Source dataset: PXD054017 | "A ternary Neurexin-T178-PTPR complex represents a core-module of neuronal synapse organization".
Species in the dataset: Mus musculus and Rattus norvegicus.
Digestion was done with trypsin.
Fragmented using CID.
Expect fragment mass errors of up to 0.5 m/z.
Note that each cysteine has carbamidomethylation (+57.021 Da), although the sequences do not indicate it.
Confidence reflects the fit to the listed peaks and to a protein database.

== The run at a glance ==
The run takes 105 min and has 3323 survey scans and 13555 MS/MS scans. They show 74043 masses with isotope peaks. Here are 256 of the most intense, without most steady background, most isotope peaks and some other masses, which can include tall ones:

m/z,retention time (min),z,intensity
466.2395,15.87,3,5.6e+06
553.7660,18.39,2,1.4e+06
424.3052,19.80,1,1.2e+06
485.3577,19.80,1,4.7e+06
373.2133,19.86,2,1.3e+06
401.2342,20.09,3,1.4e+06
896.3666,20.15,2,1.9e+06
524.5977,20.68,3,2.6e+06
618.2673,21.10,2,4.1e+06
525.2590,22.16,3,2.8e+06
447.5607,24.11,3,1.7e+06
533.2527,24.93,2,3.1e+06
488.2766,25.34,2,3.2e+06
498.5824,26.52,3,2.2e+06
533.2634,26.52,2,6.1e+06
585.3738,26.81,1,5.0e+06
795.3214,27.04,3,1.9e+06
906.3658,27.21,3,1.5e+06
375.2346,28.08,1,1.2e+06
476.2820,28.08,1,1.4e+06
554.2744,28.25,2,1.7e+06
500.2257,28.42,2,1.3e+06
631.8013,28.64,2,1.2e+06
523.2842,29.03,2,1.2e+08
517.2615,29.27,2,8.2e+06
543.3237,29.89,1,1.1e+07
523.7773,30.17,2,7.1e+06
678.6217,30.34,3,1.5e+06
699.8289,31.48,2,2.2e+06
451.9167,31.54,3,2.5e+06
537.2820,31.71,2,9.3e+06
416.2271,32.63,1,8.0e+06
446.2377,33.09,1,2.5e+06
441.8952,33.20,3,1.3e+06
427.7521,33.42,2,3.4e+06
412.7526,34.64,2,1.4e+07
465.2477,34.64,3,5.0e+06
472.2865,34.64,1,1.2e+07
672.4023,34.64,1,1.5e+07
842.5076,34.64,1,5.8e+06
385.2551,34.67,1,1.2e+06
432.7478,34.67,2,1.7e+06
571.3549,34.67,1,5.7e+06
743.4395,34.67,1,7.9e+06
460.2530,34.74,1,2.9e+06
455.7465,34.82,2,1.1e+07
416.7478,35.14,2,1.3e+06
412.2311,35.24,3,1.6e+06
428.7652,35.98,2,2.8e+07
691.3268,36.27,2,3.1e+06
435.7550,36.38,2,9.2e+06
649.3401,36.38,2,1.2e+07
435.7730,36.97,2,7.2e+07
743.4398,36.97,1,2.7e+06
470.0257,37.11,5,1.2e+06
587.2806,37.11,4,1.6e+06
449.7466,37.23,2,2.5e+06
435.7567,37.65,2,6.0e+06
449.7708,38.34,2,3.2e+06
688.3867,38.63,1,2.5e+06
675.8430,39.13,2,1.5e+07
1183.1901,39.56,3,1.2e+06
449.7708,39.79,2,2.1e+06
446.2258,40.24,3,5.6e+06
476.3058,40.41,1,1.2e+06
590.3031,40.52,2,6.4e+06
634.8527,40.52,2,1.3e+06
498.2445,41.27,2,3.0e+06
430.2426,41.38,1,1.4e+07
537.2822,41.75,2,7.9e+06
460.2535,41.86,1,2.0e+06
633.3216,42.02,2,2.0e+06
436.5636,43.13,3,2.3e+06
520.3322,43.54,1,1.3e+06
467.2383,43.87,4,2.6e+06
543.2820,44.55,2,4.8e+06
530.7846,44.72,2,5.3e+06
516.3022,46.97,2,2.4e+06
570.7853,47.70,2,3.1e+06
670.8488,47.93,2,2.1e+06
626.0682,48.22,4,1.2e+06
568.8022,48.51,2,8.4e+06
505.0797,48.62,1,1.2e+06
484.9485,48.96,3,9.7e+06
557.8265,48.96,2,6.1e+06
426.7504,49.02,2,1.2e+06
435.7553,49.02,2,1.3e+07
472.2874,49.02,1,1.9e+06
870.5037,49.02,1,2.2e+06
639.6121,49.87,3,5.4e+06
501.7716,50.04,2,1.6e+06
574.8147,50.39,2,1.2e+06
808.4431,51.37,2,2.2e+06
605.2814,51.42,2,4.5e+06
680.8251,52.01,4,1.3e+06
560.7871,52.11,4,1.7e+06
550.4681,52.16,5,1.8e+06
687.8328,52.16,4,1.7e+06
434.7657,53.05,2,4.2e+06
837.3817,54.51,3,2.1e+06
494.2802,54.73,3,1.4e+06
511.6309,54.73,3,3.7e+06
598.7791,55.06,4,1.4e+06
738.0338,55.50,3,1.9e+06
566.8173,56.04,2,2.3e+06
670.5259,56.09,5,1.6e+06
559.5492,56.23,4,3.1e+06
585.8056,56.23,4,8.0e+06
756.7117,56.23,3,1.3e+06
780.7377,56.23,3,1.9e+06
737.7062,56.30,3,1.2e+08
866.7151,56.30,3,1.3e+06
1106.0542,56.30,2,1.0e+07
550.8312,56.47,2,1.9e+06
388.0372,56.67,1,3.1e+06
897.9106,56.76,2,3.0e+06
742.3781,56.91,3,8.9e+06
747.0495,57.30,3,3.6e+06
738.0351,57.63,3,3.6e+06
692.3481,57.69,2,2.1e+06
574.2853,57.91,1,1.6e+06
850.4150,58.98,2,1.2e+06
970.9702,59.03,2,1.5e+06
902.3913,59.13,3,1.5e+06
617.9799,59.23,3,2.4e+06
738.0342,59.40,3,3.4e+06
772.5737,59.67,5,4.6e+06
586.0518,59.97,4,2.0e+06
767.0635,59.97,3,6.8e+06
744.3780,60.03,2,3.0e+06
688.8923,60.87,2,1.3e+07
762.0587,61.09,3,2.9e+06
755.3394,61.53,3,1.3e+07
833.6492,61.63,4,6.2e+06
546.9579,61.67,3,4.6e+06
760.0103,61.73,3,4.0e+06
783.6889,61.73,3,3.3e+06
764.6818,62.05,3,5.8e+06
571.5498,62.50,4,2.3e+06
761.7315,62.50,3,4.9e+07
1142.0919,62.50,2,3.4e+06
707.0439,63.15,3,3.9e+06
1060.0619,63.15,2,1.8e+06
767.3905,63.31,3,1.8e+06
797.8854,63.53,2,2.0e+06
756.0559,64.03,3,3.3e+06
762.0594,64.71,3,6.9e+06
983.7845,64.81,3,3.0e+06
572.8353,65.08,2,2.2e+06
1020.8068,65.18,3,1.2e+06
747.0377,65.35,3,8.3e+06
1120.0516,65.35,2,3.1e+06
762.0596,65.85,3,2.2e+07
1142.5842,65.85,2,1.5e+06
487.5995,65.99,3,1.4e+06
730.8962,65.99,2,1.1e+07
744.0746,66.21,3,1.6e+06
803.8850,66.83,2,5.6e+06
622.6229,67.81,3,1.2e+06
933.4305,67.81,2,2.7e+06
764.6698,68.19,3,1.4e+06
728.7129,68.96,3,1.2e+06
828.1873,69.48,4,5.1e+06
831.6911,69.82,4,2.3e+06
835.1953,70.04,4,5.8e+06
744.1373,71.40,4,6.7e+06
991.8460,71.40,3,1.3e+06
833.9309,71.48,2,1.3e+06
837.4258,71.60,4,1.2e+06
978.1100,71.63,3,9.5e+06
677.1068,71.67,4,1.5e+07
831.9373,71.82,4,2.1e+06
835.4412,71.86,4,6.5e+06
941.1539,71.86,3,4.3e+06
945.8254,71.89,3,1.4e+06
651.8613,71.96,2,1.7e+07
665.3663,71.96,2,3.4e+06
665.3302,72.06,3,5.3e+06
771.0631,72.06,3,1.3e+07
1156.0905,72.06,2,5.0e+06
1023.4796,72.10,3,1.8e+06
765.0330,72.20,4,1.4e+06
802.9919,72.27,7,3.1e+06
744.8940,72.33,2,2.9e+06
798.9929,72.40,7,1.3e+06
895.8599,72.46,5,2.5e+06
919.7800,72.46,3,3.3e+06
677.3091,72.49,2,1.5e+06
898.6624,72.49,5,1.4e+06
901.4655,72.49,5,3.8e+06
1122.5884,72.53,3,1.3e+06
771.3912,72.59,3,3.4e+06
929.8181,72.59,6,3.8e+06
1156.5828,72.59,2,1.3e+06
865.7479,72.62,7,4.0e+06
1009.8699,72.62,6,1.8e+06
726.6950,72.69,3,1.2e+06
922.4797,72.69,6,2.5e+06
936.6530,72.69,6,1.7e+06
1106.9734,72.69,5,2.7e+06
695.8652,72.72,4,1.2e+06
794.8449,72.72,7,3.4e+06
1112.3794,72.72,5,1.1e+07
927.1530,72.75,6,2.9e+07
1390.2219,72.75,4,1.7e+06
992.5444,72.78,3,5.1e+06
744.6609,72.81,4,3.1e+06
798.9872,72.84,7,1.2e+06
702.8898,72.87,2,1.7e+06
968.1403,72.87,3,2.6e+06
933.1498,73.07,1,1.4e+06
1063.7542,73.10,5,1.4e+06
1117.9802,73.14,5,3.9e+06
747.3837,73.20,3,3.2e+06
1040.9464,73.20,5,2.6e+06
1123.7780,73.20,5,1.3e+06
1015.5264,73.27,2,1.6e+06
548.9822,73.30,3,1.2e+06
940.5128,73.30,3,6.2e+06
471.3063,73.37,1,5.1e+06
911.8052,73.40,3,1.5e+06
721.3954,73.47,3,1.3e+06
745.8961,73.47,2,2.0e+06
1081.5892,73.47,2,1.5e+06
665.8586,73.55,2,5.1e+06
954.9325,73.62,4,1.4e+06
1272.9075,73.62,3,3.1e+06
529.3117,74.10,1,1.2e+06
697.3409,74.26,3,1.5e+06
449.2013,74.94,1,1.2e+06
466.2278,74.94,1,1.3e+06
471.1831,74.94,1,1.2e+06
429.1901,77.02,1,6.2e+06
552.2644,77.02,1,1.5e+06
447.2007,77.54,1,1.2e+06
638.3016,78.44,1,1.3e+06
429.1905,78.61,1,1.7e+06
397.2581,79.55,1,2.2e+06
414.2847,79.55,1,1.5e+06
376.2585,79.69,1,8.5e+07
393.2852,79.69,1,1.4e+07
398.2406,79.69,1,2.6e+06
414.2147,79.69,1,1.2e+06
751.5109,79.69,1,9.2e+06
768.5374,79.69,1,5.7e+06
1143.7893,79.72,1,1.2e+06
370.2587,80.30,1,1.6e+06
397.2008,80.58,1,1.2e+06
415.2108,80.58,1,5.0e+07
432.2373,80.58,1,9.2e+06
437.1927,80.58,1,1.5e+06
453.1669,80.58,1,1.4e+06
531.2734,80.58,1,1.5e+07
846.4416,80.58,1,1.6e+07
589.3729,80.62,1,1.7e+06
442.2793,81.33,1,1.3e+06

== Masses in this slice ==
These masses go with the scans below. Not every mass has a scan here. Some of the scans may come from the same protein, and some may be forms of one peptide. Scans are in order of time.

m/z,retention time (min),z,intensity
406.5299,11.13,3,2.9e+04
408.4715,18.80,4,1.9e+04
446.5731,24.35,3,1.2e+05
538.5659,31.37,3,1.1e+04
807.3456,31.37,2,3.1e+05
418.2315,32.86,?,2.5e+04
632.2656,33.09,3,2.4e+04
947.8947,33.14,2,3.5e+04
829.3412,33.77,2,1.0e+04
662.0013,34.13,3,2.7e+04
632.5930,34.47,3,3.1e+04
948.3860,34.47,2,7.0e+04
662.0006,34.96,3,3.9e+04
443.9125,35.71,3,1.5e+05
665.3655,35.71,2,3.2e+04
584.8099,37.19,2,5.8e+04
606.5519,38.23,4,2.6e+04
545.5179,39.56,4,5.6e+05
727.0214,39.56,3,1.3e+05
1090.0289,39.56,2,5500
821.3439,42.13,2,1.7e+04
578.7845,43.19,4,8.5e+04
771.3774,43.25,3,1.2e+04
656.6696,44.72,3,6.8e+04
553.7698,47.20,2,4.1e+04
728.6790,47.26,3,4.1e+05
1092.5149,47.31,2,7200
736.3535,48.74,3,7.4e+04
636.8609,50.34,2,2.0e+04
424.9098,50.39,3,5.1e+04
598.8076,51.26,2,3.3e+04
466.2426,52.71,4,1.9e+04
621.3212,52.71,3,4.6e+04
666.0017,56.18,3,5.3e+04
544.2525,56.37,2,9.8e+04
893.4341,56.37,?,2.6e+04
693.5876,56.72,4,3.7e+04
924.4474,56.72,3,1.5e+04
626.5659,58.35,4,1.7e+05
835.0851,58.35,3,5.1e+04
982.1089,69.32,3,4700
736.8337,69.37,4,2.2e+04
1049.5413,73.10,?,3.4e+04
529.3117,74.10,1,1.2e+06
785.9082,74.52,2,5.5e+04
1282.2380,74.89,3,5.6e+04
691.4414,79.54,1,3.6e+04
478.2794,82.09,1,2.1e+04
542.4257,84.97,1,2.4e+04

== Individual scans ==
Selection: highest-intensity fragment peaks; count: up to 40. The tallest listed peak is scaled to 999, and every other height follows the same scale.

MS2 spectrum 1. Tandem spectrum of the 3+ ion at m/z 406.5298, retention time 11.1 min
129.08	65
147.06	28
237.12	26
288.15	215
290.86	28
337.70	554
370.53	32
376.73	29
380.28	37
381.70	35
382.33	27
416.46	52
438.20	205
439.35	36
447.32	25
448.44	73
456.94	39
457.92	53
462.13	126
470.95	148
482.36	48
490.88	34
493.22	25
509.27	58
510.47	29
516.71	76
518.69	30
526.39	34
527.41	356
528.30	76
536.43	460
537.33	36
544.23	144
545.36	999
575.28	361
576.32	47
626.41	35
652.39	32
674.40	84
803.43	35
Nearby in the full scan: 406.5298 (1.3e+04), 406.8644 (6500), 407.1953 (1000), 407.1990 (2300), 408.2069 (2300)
Annotation:
545.36: y9++
337.70: y5++
536.43: b9++
575.28: y4+
527.41: b9-H2O++
288.15: y4++
438.20: y3+
470.95: b8++
544.23: b5+
462.13: b8-H2O++ or b8-NH3++
674.40: y5+
516.71: y8++
129.08: y1-H2O+
576.32: y4+ isotope
439.35: y3+ isotope
803.43: y6+
147.06: y1+
First choice: KGTQEVHCMK
P(correct): 99%
Protein: E3 ubiquitin-protein ligase TRIM21 (Trim21, D4ACF2, Rattus norvegicus)

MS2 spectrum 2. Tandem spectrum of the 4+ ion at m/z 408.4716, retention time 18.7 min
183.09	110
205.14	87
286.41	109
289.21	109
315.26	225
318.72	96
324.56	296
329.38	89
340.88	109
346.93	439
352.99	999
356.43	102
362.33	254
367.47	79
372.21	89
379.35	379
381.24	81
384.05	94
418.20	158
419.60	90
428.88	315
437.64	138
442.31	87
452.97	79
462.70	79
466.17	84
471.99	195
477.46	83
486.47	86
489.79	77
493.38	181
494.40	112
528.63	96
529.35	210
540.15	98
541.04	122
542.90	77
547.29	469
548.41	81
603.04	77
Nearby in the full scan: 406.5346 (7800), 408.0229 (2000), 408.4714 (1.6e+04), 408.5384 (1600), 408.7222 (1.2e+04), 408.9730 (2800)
Annotation:
547.29: y5+
379.35: y7++
428.88: y8++
418.20: y4+
289.21: y3+
205.14: b3++
486.47: b8++
381.24: a3+
548.41: y5+ isotope
542.90: b9++
603.04: y11-H2O++
First choice: HRDHTKVPIEEAAK
P(correct): 99%
Protein: E3 ubiquitin-protein ligase TRIM21 (Trim21, D4ACF2, Rattus norvegicus)

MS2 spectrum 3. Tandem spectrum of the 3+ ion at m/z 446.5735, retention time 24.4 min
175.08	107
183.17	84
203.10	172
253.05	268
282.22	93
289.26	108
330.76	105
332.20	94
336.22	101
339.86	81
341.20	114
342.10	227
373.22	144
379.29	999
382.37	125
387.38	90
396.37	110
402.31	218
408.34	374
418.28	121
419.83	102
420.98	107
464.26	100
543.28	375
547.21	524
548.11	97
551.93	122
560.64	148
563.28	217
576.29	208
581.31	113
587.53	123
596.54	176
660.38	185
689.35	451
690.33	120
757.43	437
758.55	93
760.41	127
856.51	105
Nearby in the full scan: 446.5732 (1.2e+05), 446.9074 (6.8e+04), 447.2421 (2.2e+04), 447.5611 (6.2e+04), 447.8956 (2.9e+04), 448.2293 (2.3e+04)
Relative to scan 2, the neutral mass is about 293.16 Da lighter. Shared peaks include scan 2's y3+, y4+, y5+ and y7++. Shifted by that mass, divided by the ion's charge: that scan's b8++ to 339.86 (b6++ here), b9++ to 396.37 (b7++ here).
Annotation:
379.29: y7++
547.21: y5+
757.43: y7+
543.28: y10++
408.34: y11+++
253.05: b2+
563.28: b5-H2O+
660.38: y6+
596.54: b11++
587.53: b11-H2O++
551.93: b10-H2O++
418.28: y4+
581.31: b5+
396.37: b7++
289.26: y3+
856.51: y8+
330.76: y6++ or b6-H2O++
336.22: b3-H2O+
464.26: b4-H2O+
548.11: y5+ isotope
758.55: y7+ isotope
387.38: b7-H2O++
339.86: b6++
First choice: DHTKVPIEEAAK
P(correct): 99%
Protein: E3 ubiquitin-protein ligase TRIM21 (Trim21, D4ACF2, Rattus norvegicus)

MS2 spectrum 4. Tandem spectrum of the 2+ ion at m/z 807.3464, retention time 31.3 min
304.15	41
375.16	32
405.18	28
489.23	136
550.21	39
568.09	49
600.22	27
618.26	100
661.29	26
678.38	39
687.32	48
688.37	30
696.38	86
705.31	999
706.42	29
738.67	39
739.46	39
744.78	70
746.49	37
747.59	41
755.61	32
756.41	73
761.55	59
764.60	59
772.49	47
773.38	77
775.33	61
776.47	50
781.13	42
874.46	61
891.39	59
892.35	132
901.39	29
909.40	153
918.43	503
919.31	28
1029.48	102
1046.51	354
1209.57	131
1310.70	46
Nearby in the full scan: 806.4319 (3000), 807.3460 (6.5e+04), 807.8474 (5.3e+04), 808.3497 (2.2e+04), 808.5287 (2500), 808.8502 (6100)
Annotation:
705.31: y6+
918.43: y8+
1046.51: y9+
909.40: b8+
489.23: y4+
892.35: b8-NH3+
1209.57: y10+
1029.48: y9-NH3+
618.26: y5+
696.38: b6+
891.39: b8-H2O+
568.09: b5+
687.32: y6-H2O+
678.38: b6-H2O+
550.21: b5-H2O+
375.16: y3+
901.39: y8-NH3+
706.42: y6+ isotope
919.31: y8+ isotope
405.18: b4+
600.22: y5-H2O+
First choice: MGDTYQNVSENAER
P(correct): 99%
Protein: E3 ubiquitin-protein ligase TRIM21 (Trim21, D4ACF2, Rattus norvegicus)

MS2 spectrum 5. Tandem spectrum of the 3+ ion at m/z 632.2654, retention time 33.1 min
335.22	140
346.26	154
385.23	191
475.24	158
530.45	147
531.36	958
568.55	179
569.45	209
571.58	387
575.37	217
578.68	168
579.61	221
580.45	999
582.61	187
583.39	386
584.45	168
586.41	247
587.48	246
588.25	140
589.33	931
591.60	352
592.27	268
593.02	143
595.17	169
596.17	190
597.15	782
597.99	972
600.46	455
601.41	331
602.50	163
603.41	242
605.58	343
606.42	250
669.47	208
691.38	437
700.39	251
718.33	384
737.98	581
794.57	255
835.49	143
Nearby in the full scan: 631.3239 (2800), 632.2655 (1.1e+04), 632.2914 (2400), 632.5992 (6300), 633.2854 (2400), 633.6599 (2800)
Annotation:
531.36: y4+
589.33: y12++
691.38: y5+
718.33: b6+
700.39: b6-H2O+
385.23: b3-H2O+
475.24: y9++
346.26: y5++
835.49: y7+
335.22: y2+
First choice: ECISEVGGNGGGSCPVCR
P(correct): 90%
Protein: E3 ubiquitin-protein ligase TRIM21 (Trim21, D4ACF2, Rattus norvegicus)

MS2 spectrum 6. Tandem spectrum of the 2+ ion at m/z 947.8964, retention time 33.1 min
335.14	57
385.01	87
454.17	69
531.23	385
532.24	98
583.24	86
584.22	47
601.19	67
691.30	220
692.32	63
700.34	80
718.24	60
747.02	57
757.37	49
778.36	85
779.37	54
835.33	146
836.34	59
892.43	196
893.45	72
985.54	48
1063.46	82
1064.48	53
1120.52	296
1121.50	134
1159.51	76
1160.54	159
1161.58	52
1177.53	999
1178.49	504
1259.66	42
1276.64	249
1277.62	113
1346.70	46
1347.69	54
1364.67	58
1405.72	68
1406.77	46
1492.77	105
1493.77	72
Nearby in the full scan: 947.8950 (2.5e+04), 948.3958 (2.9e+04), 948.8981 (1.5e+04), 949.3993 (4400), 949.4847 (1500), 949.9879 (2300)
The same neutral mass as scan 5, at another charge and at about the same time. The peaks in common include scan 5's b6+, y2+, y4+, y5+ and y7+.
Annotation:
1177.53: y12+
1178.49: y12+ isotope
531.23: y4+
1120.52: y11+
1276.64: y13+
691.30: y5+
892.43: y8+
1160.54: y12-NH3+
835.33: y7+
1121.50: y11+ isotope
1277.62: y13+ isotope
1492.77: y15+
532.24: y4+ isotope
778.36: y6+
1063.46: y10+
700.34: b6-H2O+
1159.51: y12-H2O+
1493.77: y15+ isotope
893.45: y8+ isotope
1405.72: y14+
601.19: b5-H2O+
692.32: y5+ isotope
718.24: b6+
836.34: y7+ isotope
1364.67: b14+
335.14: y2+
747.02: y15++
779.37: y6+ isotope
1064.48: y10+ isotope
1161.58: y12-NH3+ isotope
757.37: b7-H2O+
985.54: b10-H2O+
1346.70: b14-H2O+
1406.77: y14+ isotope
1259.66: y13-NH3+
First choice: ECISEVGGNGGGSCPVCR
P(correct): 99%
Protein: E3 ubiquitin-protein ligase TRIM21 (Trim21, D4ACF2, Rattus norvegicus)

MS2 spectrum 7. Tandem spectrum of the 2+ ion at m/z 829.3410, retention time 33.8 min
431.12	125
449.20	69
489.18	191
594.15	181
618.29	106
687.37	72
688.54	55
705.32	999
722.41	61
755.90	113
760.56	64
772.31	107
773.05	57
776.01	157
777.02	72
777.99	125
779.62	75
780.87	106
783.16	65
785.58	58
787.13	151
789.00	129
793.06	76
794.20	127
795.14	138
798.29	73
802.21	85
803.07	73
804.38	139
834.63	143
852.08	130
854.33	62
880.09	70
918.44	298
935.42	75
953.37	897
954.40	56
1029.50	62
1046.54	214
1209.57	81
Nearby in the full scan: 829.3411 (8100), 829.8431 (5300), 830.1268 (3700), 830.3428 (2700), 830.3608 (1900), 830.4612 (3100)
Relative to scan 4, the neutral mass is about 43.99 Da heavier. The peaks in common include that scan's y4+, y5+, y6+, y8+, y9+ and y10+. Moved by the same mass: scan 4's b4+ to 449.20, b8+ to 953.37.
Annotation:
705.32: y6+
953.37: b8+
918.44: y8+
1046.54: y9+
489.18: y4+
594.15: b5-H2O+
804.38: y7+
431.12: b4-H2O+
618.29: y5+
1209.57: y10+
935.42: b8-H2O+
687.37: y6-H2O+
449.20: b4+
854.33: b7+
1029.50: y9-NH3+
954.40: b8+ isotope
First choice: [+27.9949]-M[+15.9949]GDTYQNVSENAER
P(correct): 50%
Runners-up: M[+15.9949]GDT[+27.9949]YQNVSENAER - 30%; something else - 20%
Protein: E3 ubiquitin-protein ligase TRIM21 (Trim21, D4ACF2, Rattus norvegicus), if the peptide is right

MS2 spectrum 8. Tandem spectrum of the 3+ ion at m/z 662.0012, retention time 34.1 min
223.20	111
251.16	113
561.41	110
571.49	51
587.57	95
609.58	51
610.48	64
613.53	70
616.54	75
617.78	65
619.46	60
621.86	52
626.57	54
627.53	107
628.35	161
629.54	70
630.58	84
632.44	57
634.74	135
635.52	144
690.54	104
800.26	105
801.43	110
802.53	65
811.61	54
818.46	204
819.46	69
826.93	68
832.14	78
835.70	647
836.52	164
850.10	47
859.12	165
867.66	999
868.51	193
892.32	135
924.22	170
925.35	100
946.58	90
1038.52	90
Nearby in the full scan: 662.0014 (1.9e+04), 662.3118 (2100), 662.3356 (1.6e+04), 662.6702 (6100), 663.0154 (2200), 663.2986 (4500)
Annotation:
867.66: y15++
818.46: y7+
924.22: y16++
251.16: b2+
223.20: a2+
801.43: y7-NH3+
561.41: y5+
690.54: y6+
587.57: y10++
1038.52: b9+
946.58: y8+
832.14: y14++
616.54: y16+++
613.53: b16+++
819.46: y7+ isotope
802.53: y7-NH3+ isotope
811.61: b7+
First choice: HIANM[+15.9949]VENLKQEAQNTK
P(correct): 99%
Protein: E3 ubiquitin-protein ligase TRIM21 (Trim21, D4ACF2, Rattus norvegicus)

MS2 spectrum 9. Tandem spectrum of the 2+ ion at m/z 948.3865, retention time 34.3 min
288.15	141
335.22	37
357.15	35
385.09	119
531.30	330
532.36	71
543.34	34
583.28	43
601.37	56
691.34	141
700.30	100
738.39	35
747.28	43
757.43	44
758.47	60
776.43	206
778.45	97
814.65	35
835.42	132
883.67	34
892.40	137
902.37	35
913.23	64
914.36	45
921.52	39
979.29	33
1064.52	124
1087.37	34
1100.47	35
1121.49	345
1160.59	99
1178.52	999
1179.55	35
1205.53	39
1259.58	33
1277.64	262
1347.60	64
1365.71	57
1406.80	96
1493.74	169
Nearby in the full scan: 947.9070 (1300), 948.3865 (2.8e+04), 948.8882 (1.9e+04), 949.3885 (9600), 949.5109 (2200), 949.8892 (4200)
Relative to scan 6, the neutral mass is about 0.98 Da heavier. Shared peaks include that scan's y2+, y4+, y5+, y6+, y7+ and y8+.
Annotation:
1178.52: y12+
1121.49: y11+
531.30: y4+
1277.64: y13+
1493.74: y15+
691.34: y5+
892.40: y8+
835.42: y7+
1064.52: y10+
385.09: b3-H2O+
700.30: b6-H2O+
1160.59: y12-H2O+
778.45: y6+
1406.80: y14+
532.36: y4+ isotope
1347.60: b14-H2O+
758.47: b7-NH3+
1365.71: b14+
601.37: b5-H2O+
757.43: b7-H2O+
1205.53: b13+
335.22: y2+
1179.55: y12+ isotope
1100.47: b12-H2O+
738.39: y15-H2O++
1259.58: y13-H2O+
First choice: ECISEVGGN[+0.9840]GGGSCPVCR
P(correct): 95%
Protein: E3 ubiquitin-protein ligase TRIM21 (Trim21, D4ACF2, Rattus norvegicus)

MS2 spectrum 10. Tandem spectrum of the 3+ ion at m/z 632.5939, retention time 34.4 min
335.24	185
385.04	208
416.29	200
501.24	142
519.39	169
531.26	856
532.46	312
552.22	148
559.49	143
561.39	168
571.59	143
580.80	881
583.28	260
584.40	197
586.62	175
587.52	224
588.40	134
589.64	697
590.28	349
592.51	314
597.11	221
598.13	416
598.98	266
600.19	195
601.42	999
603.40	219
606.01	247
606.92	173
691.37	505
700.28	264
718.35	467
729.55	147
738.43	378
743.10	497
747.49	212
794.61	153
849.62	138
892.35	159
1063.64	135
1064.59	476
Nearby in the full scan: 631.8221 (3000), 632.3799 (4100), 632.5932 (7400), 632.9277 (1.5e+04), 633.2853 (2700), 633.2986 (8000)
Same neutral mass as scan 9, at another charge and at about the same time. Recurring here: that scan's y2+, y5+, y8+ and y10+.
Annotation:
531.26: y4+ or b11++
589.64: y12++
691.37: y5+
1064.59: y10+
718.35: b6+
700.28: b6-H2O+
603.40: b13++
747.49: y15++
416.29: y3-H2O+
335.24: y2+
561.39: y11++
892.35: y8+
First choice: ECISEVGGN[+0.9840]GGGSCPVCR
P(correct): 85%
Runners-up: something else - 15%
Protein: E3 ubiquitin-protein ligase TRIM21 (Trim21, D4ACF2, Rattus norvegicus)

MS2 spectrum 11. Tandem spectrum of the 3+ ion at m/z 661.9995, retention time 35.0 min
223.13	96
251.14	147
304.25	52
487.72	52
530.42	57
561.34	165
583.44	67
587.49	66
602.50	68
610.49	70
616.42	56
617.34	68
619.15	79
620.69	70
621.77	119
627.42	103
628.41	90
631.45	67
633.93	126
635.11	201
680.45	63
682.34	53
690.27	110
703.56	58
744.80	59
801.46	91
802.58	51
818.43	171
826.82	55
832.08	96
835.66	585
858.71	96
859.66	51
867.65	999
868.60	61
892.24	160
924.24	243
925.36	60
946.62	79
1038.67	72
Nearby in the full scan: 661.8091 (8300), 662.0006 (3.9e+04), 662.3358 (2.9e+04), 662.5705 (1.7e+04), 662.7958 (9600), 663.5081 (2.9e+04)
Same precursor as scan 8. Recurring here: scan 8's y5+, y6+, y7+, y8+, y10++, y14++, y15++ and y16++.
Annotation:
867.65: y15++
924.24: y16++
818.43: y7+
561.34: y5+
251.14: b2+
690.27: y6+
223.13: a2+
832.08: y14++
858.71: y15-H2O++
801.46: y7-NH3+
946.62: y8+
1038.67: b9+
583.44: b5+
587.49: y10++
703.56: b12-H2O++
530.42: y9++
682.34: b6+
304.25: b3-H2O+
802.58: y7-NH3+ isotope
First choice: HIANM[+15.9949]VENLKQEAQNTK
P(correct): 99%
Protein: E3 ubiquitin-protein ligase TRIM21 (Trim21, D4ACF2, Rattus norvegicus)

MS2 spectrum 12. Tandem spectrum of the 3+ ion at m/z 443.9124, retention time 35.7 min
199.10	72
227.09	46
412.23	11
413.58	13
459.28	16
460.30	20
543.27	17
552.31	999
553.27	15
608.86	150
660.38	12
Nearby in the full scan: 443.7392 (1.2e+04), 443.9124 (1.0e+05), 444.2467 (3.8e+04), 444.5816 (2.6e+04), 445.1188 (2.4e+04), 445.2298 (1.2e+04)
Annotation:
552.31: y10++
608.86: y11++
199.10: a2+
227.09: b2+
460.30: y4+
660.38: y6+
First choice: LLGEKEAELAEK
P(correct): 90%
Protein: E3 ubiquitin-protein ligase TRIM21 (Trim21, D4ACF2, Rattus norvegicus)

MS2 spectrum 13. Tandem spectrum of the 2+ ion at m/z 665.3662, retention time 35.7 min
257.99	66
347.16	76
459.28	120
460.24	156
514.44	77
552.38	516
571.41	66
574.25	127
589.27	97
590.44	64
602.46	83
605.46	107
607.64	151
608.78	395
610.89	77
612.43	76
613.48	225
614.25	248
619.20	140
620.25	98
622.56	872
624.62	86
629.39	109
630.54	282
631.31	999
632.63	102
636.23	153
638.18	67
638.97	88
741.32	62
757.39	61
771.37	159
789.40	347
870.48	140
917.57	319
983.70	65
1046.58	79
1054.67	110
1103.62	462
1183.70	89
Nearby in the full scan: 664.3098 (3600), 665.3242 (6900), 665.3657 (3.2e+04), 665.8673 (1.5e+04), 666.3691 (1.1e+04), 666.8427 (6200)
Same neutral mass as scan 12, at another charge and at about the same time. The peaks in common include that scan's y4+, y10++ and y11++.
Annotation:
552.38: y10++
1103.62: y10+
608.78: y11++
789.40: y7+
917.57: y8+
771.37: y7-H2O+
460.24: y4+
870.48: b8+
459.28: y8++
1054.67: b10+
589.27: y5+
1183.70: b11+
1046.58: y9+
347.16: y3+
571.41: y5-H2O+
983.70: b9+
741.32: b7+
First choice: LLGEKEAELAEK
P(correct): 99%
Protein: E3 ubiquitin-protein ligase TRIM21 (Trim21, D4ACF2, Rattus norvegicus)

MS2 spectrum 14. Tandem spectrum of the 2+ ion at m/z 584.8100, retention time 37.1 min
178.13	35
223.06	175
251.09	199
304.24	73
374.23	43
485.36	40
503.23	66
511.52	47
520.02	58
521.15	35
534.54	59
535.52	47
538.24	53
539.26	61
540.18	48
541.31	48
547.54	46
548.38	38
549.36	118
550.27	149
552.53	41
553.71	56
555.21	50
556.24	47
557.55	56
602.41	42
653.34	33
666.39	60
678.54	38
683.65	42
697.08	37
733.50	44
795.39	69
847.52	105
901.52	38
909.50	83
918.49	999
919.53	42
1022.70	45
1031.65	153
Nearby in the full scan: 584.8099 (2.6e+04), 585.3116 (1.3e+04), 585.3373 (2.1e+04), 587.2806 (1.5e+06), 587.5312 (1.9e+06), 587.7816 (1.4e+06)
Annotation:
918.49: y8+
251.09: b2+
223.06: a2+
1031.65: y9+
550.27: b5-NH3+
549.36: b5-H2O+
847.52: y7+
909.50: b8+
304.24: b3-H2O+
795.39: b7+
503.23: y4+
539.26: a5+
666.39: b6+
733.50: y6+
374.23: y3+
602.41: y5+
919.53: y8+ isotope
485.36: y4-H2O+
901.52: y8-NH3+
First choice: HIANMVENLK
P(correct): 99%
Protein: E3 ubiquitin-protein ligase TRIM21 (Trim21, D4ACF2, Rattus norvegicus)

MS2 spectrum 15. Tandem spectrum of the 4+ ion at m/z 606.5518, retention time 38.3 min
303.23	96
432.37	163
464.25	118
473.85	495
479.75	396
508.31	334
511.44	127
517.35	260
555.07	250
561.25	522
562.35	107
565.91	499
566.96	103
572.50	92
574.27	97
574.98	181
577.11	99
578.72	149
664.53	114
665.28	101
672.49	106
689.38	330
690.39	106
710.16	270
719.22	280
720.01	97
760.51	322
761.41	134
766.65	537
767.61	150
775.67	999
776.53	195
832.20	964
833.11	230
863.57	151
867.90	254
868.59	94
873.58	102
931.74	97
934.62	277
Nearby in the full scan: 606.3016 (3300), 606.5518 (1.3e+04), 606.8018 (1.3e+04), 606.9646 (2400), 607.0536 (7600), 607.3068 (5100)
Annotation:
775.67: b13++
832.20: b14++
766.65: b13-H2O++
561.25: y4+
479.75: b12+++
689.38: y5+
760.51: y6+
719.22: b12++
710.16: b12-H2O++
867.90: b15++
432.37: y3+
761.41: y6+ isotope
562.35: y4+ isotope
690.39: y5+ isotope
873.58: y7+
931.74: b16++
303.23: y2+
First choice: SRIHEEFAHQNSLLAQEEQR with an M+1 precursor
P(correct): 85%
Runners-up: something else - 15%
Protein: E3 ubiquitin-protein ligase TRIM21 (Trim21, D4ACF2, Rattus norvegicus)

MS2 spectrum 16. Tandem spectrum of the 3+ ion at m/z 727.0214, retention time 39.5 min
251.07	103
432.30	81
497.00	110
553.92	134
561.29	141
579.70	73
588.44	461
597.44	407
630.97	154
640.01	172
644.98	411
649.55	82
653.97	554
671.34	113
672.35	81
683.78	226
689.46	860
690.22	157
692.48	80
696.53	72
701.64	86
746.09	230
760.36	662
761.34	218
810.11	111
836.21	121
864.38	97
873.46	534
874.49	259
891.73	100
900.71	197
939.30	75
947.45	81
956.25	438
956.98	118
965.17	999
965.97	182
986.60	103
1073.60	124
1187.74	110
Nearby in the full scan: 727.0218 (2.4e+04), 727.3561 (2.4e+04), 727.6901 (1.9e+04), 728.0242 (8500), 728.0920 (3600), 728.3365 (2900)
Annotation:
965.17: y16++
689.46: y5+ or y17+++
760.36: y6+
653.97: b11++
873.46: y7+
588.44: b10-H2O++
644.98: b11-H2O++
597.44: b10++
746.09: b13++
761.34: y6+ isotope
900.71: y15++
561.29: y4+
553.92: b9++
1073.60: y9+
836.21: y14++
671.34: y5-H2O+
810.11: b14++
1187.74: y10+
497.00: b8++
251.07: b2+
986.60: y8+
864.38: b7+
649.55: y11-H2O++
432.30: y3+
939.30: b16++
First choice: IHEEFAHQNSLLAQEEQR
P(correct): 99%
Protein: E3 ubiquitin-protein ligase TRIM21 (Trim21, D4ACF2, Rattus norvegicus)

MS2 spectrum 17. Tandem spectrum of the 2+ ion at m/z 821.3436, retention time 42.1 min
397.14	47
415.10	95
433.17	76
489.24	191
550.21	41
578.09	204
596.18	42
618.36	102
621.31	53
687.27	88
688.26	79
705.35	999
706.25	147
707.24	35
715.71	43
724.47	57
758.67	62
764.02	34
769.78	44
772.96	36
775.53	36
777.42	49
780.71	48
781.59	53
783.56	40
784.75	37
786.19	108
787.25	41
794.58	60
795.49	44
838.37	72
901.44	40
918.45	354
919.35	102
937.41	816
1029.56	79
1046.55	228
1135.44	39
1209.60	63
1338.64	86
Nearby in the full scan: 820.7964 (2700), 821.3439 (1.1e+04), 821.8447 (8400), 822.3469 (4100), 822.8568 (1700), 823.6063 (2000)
Compared with scan 4, this peptide measures about 27.99 Da heavier. Recurring here: that scan's y4+, y5+, y6+, y8+, y9+ and y10+. Moved by the same mass: that scan's b4+ to 433.17, b5+ to 596.18, b8+ to 937.41.
Annotation:
705.35: y6+
937.41: b8+
918.45: y8+
1046.55: y9+
489.24: y4+
618.36: y5+
919.35: y8+ isotope
415.10: b4-H2O+
687.27: y6-H2O+
1338.64: b12+
1029.56: y9-NH3+
433.17: b4+
838.37: b7+
1209.60: y10+
596.18: b5+
901.44: y8-NH3+
1135.44: b10-H2O+
First choice: [+27.9949]-MGDTYQNVSENAER
P(correct): 60%
Runners-up: MGDT[+27.9949]YQNVSENAER - 30%; something else - 10%
Protein: E3 ubiquitin-protein ligase TRIM21 (Trim21, D4ACF2, Rattus norvegicus)

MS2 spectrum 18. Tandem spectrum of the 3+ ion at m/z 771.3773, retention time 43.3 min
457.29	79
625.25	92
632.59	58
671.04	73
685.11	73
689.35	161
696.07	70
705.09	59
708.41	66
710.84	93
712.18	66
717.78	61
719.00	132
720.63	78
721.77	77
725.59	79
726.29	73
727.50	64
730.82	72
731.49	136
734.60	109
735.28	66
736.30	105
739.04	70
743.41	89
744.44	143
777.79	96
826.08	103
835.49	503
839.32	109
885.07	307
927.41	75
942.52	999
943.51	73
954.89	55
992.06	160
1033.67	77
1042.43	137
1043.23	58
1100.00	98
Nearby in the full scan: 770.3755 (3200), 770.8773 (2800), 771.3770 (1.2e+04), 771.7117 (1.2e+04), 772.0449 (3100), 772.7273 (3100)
Annotation:
942.52: b9+ or y17++
835.49: y15++ or y7-H2O+
885.07: y16++
992.06: y18++
1042.43: y19++
734.60: y13++
1100.00: y20++
777.79: y14++
625.25: b6-H2O+
457.29: y4+
First choice: LDTVDVDSPDLTSTCHVPGRK
P(correct): 99%
Protein: E3 ubiquitin-protein ligase TRIM21 (Trim21, D4ACF2, Rattus norvegicus)

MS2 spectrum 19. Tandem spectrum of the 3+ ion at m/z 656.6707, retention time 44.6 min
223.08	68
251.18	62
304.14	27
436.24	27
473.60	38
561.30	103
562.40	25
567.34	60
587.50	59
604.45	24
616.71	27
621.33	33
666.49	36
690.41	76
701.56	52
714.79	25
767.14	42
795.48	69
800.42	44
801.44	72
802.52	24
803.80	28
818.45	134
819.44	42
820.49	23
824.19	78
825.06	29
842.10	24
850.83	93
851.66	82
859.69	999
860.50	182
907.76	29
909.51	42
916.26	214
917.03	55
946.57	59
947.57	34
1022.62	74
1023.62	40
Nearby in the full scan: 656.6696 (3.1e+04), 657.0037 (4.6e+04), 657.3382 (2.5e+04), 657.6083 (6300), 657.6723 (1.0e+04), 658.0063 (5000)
Against scan 11, this peptide measures about 15.99 Da lighter. Shared peaks include that scan's b2+, y5+, y6+, y7+, y8+ and y10++. Shifted by that mass, divided by the ion's charge: that scan's b5+ to 567.34, b6+ to 666.49, b9+ to 1022.62, y14++ to 824.19, y15++ to 859.69.
Annotation:
859.69: y15++
916.26: y16++
818.45: y7+
561.30: y5+
850.83: y15-H2O++ or y15-NH3++
824.19: y14++
690.41: y6+
1022.62: b9+
801.44: y7-NH3+
795.48: b7+
251.18: b2+
567.34: b5+
587.50: y10++
946.57: y8+
701.56: y12++
800.42: y7-H2O+
909.51: b8+
819.44: y7+ isotope
767.14: y13++
1023.62: b9+ isotope
666.49: b6+
947.57: y8+ isotope
436.24: b4+
562.40: y5+ isotope
802.52: y7-NH3+ isotope
First choice: HIANMVENLKQEAQNTK
P(correct): 99%
Protein: E3 ubiquitin-protein ligase TRIM21 (Trim21, D4ACF2, Rattus norvegicus)

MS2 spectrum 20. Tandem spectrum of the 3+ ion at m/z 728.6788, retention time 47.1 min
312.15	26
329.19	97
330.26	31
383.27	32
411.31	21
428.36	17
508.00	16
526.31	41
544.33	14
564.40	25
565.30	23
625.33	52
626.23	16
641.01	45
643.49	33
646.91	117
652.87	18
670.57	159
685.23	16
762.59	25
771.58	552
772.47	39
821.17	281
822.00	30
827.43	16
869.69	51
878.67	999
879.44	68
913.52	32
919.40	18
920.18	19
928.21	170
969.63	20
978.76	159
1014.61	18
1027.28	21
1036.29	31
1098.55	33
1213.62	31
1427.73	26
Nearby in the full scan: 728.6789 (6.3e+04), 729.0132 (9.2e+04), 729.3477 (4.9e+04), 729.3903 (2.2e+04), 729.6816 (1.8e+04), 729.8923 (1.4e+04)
Compared with scan 18, the neutral mass is about 128.10 Da lighter. Moved by the same mass, divided by the ion's charge: scan 18's y4+ to 329.19 (y3+ here), y13++ to 670.57 (y12++ here), y16++ to 821.17 (y15++ here), y18++ to 928.21 (y17++ here), y19++ to 978.76 (y18++ here).
Annotation:
878.67: y16++
771.58: y14++
821.17: y15++
928.21: y17++
978.76: y18++
670.57: y12++
646.91: y18-H2O+++
329.19: y3+
625.33: b6-H2O+
526.31: b5-H2O+
643.49: b6+
913.52: y8+
1036.29: y19++
762.59: y14-H2O++
564.40: y10++
1027.28: y19-H2O++
1014.61: y9+
428.36: y4+
626.23: b6-H2O+ isotope
544.33: b5+
First choice: LDTVDVDSPDLTSTCHVPGR
P(correct): 99%
Protein: E3 ubiquitin-protein ligase TRIM21 (Trim21, D4ACF2, Rattus norvegicus)

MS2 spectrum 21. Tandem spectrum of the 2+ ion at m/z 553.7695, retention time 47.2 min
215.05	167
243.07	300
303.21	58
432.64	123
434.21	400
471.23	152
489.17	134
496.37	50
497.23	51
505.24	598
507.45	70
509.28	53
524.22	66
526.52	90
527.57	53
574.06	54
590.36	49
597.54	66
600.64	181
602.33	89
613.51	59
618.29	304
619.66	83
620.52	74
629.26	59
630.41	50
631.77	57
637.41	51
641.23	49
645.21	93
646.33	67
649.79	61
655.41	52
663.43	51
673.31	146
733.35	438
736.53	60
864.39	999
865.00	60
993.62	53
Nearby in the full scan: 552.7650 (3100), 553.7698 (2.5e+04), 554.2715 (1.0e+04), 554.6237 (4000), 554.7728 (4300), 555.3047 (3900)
Annotation:
864.39: y7+
505.24: y4+
733.35: y6+
434.21: y3+
618.29: y5+
243.07: b2+
215.05: a2+
471.23: b4-H2O+
673.31: b6+
489.17: b4+
432.64: y7++
602.33: b5+
303.21: y2+
655.41: b6-H2O+
497.23: y8++
First choice: LEMDLAMQR
P(correct): 99%
Protein: E3 ubiquitin-protein ligase TRIM21 (Trim21, D4ACF2, Rattus norvegicus)

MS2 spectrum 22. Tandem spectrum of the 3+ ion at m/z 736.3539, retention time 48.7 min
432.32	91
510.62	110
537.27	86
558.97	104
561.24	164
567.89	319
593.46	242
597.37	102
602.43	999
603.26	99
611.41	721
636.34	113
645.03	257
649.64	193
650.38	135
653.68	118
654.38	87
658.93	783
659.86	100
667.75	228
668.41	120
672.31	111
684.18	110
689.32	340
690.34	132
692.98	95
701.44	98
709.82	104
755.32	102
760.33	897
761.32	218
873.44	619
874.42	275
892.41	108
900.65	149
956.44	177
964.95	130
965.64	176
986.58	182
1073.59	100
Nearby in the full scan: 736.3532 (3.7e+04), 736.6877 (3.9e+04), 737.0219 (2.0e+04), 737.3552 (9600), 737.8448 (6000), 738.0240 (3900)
Against scan 16, this peptide measures about 28.00 Da heavier. Recurring here: that scan's y3+, y4+, y6+, y7+, y8+, y9+, y15++ and y16++. Shifted by that mass, divided by the ion's charge: scan 16's b7+ to 892.41, b9++ to 567.89, b10++ to 611.41, b11++ to 667.75.
Annotation:
602.43: b10-H2O++
760.33: y6+
611.41: b10++
873.44: y7+
689.32: y5+
567.89: b9++
667.75: b11++
761.32: y6+ isotope
986.58: y8+
561.24: y4+
900.65: y15++
690.34: y5+ isotope
964.95: y16++
672.31: y5-NH3+
892.41: b7+
558.97: b9-H2O++
755.32: b6+
1073.59: y9+
432.32: y3+
537.27: b4+ or y9++
First choice: [+27.9949]-IHEEFAHQNSLLAQEEQR
P(correct): 90%
Protein: E3 ubiquitin-protein ligase TRIM21 (Trim21, D4ACF2, Rattus norvegicus)

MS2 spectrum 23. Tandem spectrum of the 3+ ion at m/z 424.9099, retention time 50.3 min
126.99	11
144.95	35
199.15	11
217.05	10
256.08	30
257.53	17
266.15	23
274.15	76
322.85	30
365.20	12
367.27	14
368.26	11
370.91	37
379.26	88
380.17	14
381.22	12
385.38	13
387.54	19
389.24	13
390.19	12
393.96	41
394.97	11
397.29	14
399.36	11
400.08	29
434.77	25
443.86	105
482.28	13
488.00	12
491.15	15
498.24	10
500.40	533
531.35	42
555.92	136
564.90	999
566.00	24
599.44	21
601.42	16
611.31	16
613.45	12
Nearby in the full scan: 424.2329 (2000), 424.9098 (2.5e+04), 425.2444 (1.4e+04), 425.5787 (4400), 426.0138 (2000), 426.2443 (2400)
Annotation:
564.90: y9++
500.40: y8++ or b9++
555.92: y9-H2O++
443.86: y7++
379.26: y6++
531.35: y4+
144.95: b2+
322.85: y5++
434.77: y7-H2O++
266.15: y4++
599.44: y10-H2O++
First choice: GSELELLKEVR
P(correct): 99%
Protein: E3 ubiquitin-protein ligase TRIM21 (Trim21, D4ACF2, Rattus norvegicus)

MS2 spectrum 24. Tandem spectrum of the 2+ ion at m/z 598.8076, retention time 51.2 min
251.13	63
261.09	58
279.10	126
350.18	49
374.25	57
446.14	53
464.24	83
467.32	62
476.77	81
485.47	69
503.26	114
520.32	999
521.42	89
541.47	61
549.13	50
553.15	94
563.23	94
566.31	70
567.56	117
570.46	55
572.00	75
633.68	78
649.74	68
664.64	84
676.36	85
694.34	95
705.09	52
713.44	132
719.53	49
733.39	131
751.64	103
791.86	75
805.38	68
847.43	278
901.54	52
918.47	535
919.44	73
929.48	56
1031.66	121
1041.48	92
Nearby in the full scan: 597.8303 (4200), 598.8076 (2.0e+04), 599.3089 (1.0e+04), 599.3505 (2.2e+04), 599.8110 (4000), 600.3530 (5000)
Against scan 14, the neutral mass is about 28.00 Da heavier. The peaks in common include scan 14's y3+, y4+, y6+, y7+, y8+ and y9+. Moved by the same mass: that scan's b2+ to 279.10, b6+ to 694.34.
Annotation:
918.47: y8+
847.43: y7+
733.39: y6+
279.10: b2+
1031.66: y9+
503.26: y4+
694.34: b6+
676.36: b6-H2O+
464.24: b4+
805.38: b7-H2O+
251.13: a2+
261.09: b2-H2O+
374.25: y3+
446.14: b4-H2O+
901.54: y8-NH3+
350.18: b3+
First choice: [+27.9949]-HIANMVENLK
P(correct): 85%
Runners-up: something else - 15%
Protein: E3 ubiquitin-protein ligase TRIM21 (Trim21, D4ACF2, Rattus norvegicus)

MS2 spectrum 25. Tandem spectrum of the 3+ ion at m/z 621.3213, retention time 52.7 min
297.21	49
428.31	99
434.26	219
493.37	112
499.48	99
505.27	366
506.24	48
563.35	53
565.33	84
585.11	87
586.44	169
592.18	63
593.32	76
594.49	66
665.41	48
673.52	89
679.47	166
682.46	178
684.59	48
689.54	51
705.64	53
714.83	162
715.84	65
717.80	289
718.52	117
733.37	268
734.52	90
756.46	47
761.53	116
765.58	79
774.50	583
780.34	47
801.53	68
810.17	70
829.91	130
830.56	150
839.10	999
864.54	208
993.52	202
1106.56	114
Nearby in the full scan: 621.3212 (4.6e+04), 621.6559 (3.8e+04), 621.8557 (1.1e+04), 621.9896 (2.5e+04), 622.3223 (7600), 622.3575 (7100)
Compared with scan 21, this peptide measures about 755.42 Da heavier. Shared peaks include that scan's y3+, y4+, y6+ and y7+.
Annotation:
839.10: y14++
774.50: y13++
505.27: y4+
717.80: y12++
733.37: y6+
434.26: y3+
864.54: y7+
993.52: y8+
682.46: y11++
679.47: b12++
714.83: b13++
1106.56: y9+
428.31: b4+
734.52: y6+ isotope
673.52: y11-H2O++
565.33: b10++
765.58: y13-H2O++
297.21: b3-H2O+
506.24: y4+ isotope
756.46: b7+
780.34: b14++
First choice: GKELAEKLEMDLAMQR
P(correct): 99%
Protein: E3 ubiquitin-protein ligase TRIM21 (Trim21, D4ACF2, Rattus norvegicus)

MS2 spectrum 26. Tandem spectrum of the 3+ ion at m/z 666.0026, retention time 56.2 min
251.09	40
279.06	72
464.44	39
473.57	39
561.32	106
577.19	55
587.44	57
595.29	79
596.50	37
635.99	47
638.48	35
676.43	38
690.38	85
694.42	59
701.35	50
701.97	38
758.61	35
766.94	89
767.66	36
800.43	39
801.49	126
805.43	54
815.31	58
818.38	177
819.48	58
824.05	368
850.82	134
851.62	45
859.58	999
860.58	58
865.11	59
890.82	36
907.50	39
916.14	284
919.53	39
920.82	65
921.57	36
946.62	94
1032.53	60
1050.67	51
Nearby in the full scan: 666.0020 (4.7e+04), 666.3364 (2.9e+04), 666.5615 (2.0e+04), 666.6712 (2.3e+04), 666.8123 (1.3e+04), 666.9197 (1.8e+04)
Relative to scan 19, this peptide measures about 28.00 Da heavier. Recurring here: scan 19's y7+, y8+, y10++, y12++, y13++, y14++, y15++ and y16++. Shifted by that mass: scan 19's b2+ to 279.06, b4+ to 464.44, b5+ to 595.29, b6+ to 694.42, b9+ to 1050.67.
Annotation:
859.58: y15++
824.05: y14++
916.14: y16++
818.38: y7+
850.82: y15-H2O++ or y15-NH3++
801.49: y7-NH3+
561.32: y5+
946.62: y8+
766.94: y13++
690.38: y6+
595.29: b5+
279.06: b2+
1032.53: b9-H2O+
694.42: b6+
819.48: y7+ isotope
587.44: y10++
577.19: b5-H2O+
805.43: b7-H2O+
1050.67: b9+
701.35: y12++
251.09: a2+
800.43: y7-H2O+
919.53: b8-H2O+
464.44: b4+
676.43: b6-H2O+
First choice: [+27.9949]-HIANMVENLKQEAQNTK
P(correct): 85%
Runners-up: something else - 15%
Protein: E3 ubiquitin-protein ligase TRIM21 (Trim21, D4ACF2, Rattus norvegicus)

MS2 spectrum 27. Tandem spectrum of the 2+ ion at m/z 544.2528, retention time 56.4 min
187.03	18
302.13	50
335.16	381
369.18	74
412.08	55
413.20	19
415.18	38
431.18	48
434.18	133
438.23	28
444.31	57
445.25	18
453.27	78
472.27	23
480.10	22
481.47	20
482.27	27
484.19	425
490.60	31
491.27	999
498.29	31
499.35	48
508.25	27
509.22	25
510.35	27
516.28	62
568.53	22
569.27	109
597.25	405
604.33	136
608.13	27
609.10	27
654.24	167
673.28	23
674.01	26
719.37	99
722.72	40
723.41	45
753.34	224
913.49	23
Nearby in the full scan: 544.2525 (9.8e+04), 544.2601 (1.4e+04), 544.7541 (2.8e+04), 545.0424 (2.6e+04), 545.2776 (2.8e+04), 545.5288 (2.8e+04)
Annotation:
491.27: y4+
484.19: b4+
597.25: b5+
335.16: y2+
753.34: b7+
654.24: b6+
604.33: y5+
434.18: y3+
569.27: a5+
719.37: y6+
453.27: y7++
369.18: b3+
913.49: b8+
First choice: [-17.0265]-QAWDLGVCR
P(correct): 99%
Protein: E3 ubiquitin-protein ligase TRIM21 (Trim21, D4ACF2, Rattus norvegicus)

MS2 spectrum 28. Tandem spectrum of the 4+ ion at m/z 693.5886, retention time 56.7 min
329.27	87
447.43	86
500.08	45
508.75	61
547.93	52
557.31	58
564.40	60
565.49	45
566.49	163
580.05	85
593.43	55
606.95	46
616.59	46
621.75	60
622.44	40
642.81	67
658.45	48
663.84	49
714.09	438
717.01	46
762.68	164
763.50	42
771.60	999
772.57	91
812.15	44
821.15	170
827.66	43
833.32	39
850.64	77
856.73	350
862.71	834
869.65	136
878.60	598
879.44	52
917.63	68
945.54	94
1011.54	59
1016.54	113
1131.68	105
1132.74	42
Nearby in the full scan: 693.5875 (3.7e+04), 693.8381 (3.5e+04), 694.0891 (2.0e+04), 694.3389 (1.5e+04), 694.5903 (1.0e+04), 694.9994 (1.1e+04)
Compared with scan 20, this peptide measures about 587.31 Da heavier. The peaks in common include that scan's y3+, y10++, y14++, y15++ and y16++. Moved by the same mass: that scan's b5+ to 1131.68 (b10+ here).
Annotation:
771.60: y14++
862.71: y23+++
878.60: y16++
714.09: y13++
856.73: y23-H2O+++
821.15: y15++
762.68: y14-H2O++
566.49: b10++
869.65: y16-H2O++
1016.54: b9+
1131.68: b10+
329.27: y3+
447.43: y12+++
917.63: b8+
564.40: y10++
717.01: b13++
812.15: y15-H2O++
1132.74: b10+ isotope
First choice: SVSWKLDTVDVDSPDLTSTCHVPGR
P(correct): 99%
Protein: E3 ubiquitin-protein ligase TRIM21 (Trim21, D4ACF2, Rattus norvegicus)

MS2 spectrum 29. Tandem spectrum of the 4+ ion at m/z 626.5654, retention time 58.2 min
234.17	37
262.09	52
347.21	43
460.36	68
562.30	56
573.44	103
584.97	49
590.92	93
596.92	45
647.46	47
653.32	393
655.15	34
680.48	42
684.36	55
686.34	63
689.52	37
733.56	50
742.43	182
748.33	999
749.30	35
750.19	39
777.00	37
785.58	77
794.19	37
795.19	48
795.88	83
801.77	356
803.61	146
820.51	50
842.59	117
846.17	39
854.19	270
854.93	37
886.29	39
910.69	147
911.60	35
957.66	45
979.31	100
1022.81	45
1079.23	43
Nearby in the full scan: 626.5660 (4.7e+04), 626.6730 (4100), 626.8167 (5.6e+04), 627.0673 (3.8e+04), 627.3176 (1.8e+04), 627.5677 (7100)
Annotation:
748.33: y19+++
653.32: y17+++
801.77: y20+++
854.19: y15++
742.43: y19-H2O+++ or y19-NH3+++
910.69: y16++
803.61: y14++
842.59: b14++
573.44: y5+
979.31: y17++
590.92: b15+++
795.88: y20-NH3+++ or y20-H2O+++
785.58: b13++
460.36: y4+
684.36: b5+
262.09: b2+
733.56: y6+
820.51: y7+
347.21: y3+
1079.23: b18++
689.52: y12++
First choice: TCWVHITLDRDTANSCLIISK
P(correct): 99%
Protein: E3 ubiquitin-protein ligase TRIM21 (Trim21, D4ACF2, Rattus norvegicus)

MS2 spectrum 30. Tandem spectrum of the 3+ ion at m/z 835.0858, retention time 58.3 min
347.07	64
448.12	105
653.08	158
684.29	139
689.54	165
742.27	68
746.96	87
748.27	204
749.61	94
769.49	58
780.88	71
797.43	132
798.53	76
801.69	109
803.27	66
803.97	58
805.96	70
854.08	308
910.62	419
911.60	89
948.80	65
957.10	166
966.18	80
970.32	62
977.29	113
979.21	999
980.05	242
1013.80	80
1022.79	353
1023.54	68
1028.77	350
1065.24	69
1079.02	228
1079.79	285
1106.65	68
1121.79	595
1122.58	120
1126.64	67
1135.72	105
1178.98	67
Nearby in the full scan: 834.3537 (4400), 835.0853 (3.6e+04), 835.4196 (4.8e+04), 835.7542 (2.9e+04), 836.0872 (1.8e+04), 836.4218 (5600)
Same neutral mass as scan 29, in a different charge state and at about the same time. Shared peaks include scan 29's y3+, y12++, y15++, y16++, y17++, y17+++, y19+++ and y20+++.
Annotation:
979.21: y17++
1121.79: y19++
910.62: y16++
1022.79: b17++
1028.77: y18++
854.08: y15++
1079.02: b18++
748.27: y19+++
957.10: b16-H2O++
689.54: y12++
653.08: y17+++
684.29: b5+
797.43: b6+
801.69: y20+++
448.12: b3+
1135.72: b19++
749.61: b12++
746.96: y13++
966.18: b16++
798.53: b6+ isotope
1106.65: y10+
1178.98: b20++
347.07: y3+
First choice: TCWVHITLDRDTANSCLIISK
P(correct): 99%
Protein: E3 ubiquitin-protein ligase TRIM21 (Trim21, D4ACF2, Rattus norvegicus)

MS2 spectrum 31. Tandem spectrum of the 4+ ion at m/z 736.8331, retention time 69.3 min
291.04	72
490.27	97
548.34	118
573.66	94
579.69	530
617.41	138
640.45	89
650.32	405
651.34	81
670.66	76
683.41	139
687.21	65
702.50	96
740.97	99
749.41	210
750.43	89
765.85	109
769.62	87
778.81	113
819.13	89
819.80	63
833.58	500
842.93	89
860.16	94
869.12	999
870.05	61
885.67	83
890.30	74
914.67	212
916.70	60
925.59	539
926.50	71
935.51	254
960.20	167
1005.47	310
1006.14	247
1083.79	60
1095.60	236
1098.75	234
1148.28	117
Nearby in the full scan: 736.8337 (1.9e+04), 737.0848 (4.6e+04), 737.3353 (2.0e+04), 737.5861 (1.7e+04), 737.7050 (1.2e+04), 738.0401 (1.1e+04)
Annotation:
869.12: b15++
925.59: b16++
579.69: b15+++
833.58: b14++
650.32: y6+
1005.47: b17++
935.51: y8+
1095.60: y9+
1098.75: b18++
914.67: b23+++
749.41: y7+
683.41: b11++
617.41: b16+++
548.34: y9++
1148.28: b19++
765.85: b19+++
740.97: b12++
490.27: y5+
860.16: b15-H2O++
750.43: y7+ isotope
640.45: y11++
842.93: b21+++
819.13: b20+++
769.62: b13++
885.67: b22+++
651.34: y6+ isotope
670.66: b17+++
916.70: b16-H2O++
First choice: HGEILHLFCEEDGQALCWVCAQSGK
P(correct): 99%
Protein: E3 ubiquitin-protein ligase TRIM21 (Trim21, D4ACF2, Rattus norvegicus)

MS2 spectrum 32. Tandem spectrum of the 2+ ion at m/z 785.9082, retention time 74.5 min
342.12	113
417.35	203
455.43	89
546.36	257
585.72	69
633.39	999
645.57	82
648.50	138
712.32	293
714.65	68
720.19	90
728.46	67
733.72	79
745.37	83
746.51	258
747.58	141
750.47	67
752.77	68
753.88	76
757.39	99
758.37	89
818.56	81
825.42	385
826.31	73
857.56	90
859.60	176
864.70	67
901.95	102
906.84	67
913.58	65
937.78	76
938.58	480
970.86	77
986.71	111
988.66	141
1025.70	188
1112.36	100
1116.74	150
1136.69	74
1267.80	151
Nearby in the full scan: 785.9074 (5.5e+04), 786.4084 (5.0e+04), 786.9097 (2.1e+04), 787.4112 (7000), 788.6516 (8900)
Annotation:
633.39: y5+
938.58: b8+
825.42: b7+
712.32: b6+
746.51: y6+
546.36: y4+
417.35: y3+
1025.70: b9+
859.60: y7+
1267.80: b11+
1116.74: y9+
988.66: y8+
747.58: y6+ isotope
342.12: b3+
455.43: b4+
1136.69: b10-H2O+
826.31: b7+ isotope
728.46: y6-H2O+
First choice: [+27.9949]-NQALQELISELER
P(correct): 90%
Protein: E3 ubiquitin-protein ligase TRIM21 (Trim21, D4ACF2, Rattus norvegicus)

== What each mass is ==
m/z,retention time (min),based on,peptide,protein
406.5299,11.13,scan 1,KGTQEVHCMK,Trim21
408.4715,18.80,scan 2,HRDHTKVPIEEAAK,Trim21
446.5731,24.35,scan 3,DHTKVPIEEAAK,Trim21
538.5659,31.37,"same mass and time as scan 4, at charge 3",MGDTYQNVSENAER,Trim21
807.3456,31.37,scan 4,MGDTYQNVSENAER,Trim21
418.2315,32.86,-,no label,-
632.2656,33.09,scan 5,ECISEVGGNGGGSCPVCR,Trim21
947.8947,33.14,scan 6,ECISEVGGNGGGSCPVCR,Trim21
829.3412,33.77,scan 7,[+27.9949]-M[+15.9949]GDTYQNVSENAER (uncertain),"Trim21, if the peptide is right"
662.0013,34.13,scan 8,HIANM[+15.9949]VENLKQEAQNTK,Trim21
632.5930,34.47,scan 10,ECISEVGGN[+0.9840]GGGSCPVCR,Trim21
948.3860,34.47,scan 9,ECISEVGGN[+0.9840]GGGSCPVCR,Trim21
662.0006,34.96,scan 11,HIANM[+15.9949]VENLKQEAQNTK,Trim21
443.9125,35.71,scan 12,LLGEKEAELAEK,Trim21
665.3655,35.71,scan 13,LLGEKEAELAEK,Trim21
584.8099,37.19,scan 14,HIANMVENLK,Trim21
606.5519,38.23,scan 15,SRIHEEFAHQNSLLAQEEQR with an M+1 precursor,Trim21
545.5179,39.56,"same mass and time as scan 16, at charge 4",IHEEFAHQNSLLAQEEQR,Trim21
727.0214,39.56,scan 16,IHEEFAHQNSLLAQEEQR,Trim21
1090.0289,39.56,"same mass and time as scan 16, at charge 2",IHEEFAHQNSLLAQEEQR,Trim21
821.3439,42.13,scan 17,[+27.9949]-MGDTYQNVSENAER (site uncertain),Trim21
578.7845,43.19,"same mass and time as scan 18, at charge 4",LDTVDVDSPDLTSTCHVPGRK,Trim21
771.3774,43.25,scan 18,LDTVDVDSPDLTSTCHVPGRK,Trim21
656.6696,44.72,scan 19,HIANMVENLKQEAQNTK,Trim21
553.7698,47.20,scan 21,LEMDLAMQR,Trim21
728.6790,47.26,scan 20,LDTVDVDSPDLTSTCHVPGR,Trim21
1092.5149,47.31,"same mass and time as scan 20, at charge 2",LDTVDVDSPDLTSTCHVPGR,Trim21
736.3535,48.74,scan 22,[+27.9949]-IHEEFAHQNSLLAQEEQR,Trim21
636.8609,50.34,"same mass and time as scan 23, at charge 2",GSELELLKEVR,Trim21
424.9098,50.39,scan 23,GSELELLKEVR,Trim21
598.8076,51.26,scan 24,[+27.9949]-HIANMVENLK,Trim21
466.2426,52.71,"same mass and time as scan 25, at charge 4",GKELAEKLEMDLAMQR,Trim21
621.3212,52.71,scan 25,GKELAEKLEMDLAMQR,Trim21
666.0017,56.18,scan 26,[+27.9949]-HIANMVENLKQEAQNTK,Trim21
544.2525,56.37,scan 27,[-17.0265]-QAWDLGVCR,Trim21
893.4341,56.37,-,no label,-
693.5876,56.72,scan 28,SVSWKLDTVDVDSPDLTSTCHVPGR,Trim21
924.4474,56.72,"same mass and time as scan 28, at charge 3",SVSWKLDTVDVDSPDLTSTCHVPGR,Trim21
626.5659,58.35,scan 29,TCWVHITLDRDTANSCLIISK,Trim21
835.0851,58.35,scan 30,TCWVHITLDRDTANSCLIISK,Trim21
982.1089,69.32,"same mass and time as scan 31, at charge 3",HGEILHLFCEEDGQALCWVCAQSGK,Trim21
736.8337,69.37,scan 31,HGEILHLFCEEDGQALCWVCAQSGK,Trim21
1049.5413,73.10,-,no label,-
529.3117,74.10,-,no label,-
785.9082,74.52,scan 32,[+27.9949]-NQALQELISELER,Trim21
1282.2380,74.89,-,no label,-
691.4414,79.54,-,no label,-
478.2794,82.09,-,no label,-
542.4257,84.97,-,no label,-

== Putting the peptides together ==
- Scans 1, 2, 3, 4, 5, 6, 8, 9, 10, 11, 12, 13, 14, 15, 16, 17, 18, 19, 20, 21, 22, 23, 24, 25, 26, 27, 28, 29, 30, 31 and 32: 20 peptides of E3 ubiquitin-protein ligase TRIM21 (Trim21, D4ACF2, Rattus norvegicus). These scans cover residues 42-59, 72-137, 153-168, 189-208, 223-247, 251-261, 267-292, 297-317, 324-337 and 365-373 of its 480 residues. Scan 7 may belong here too.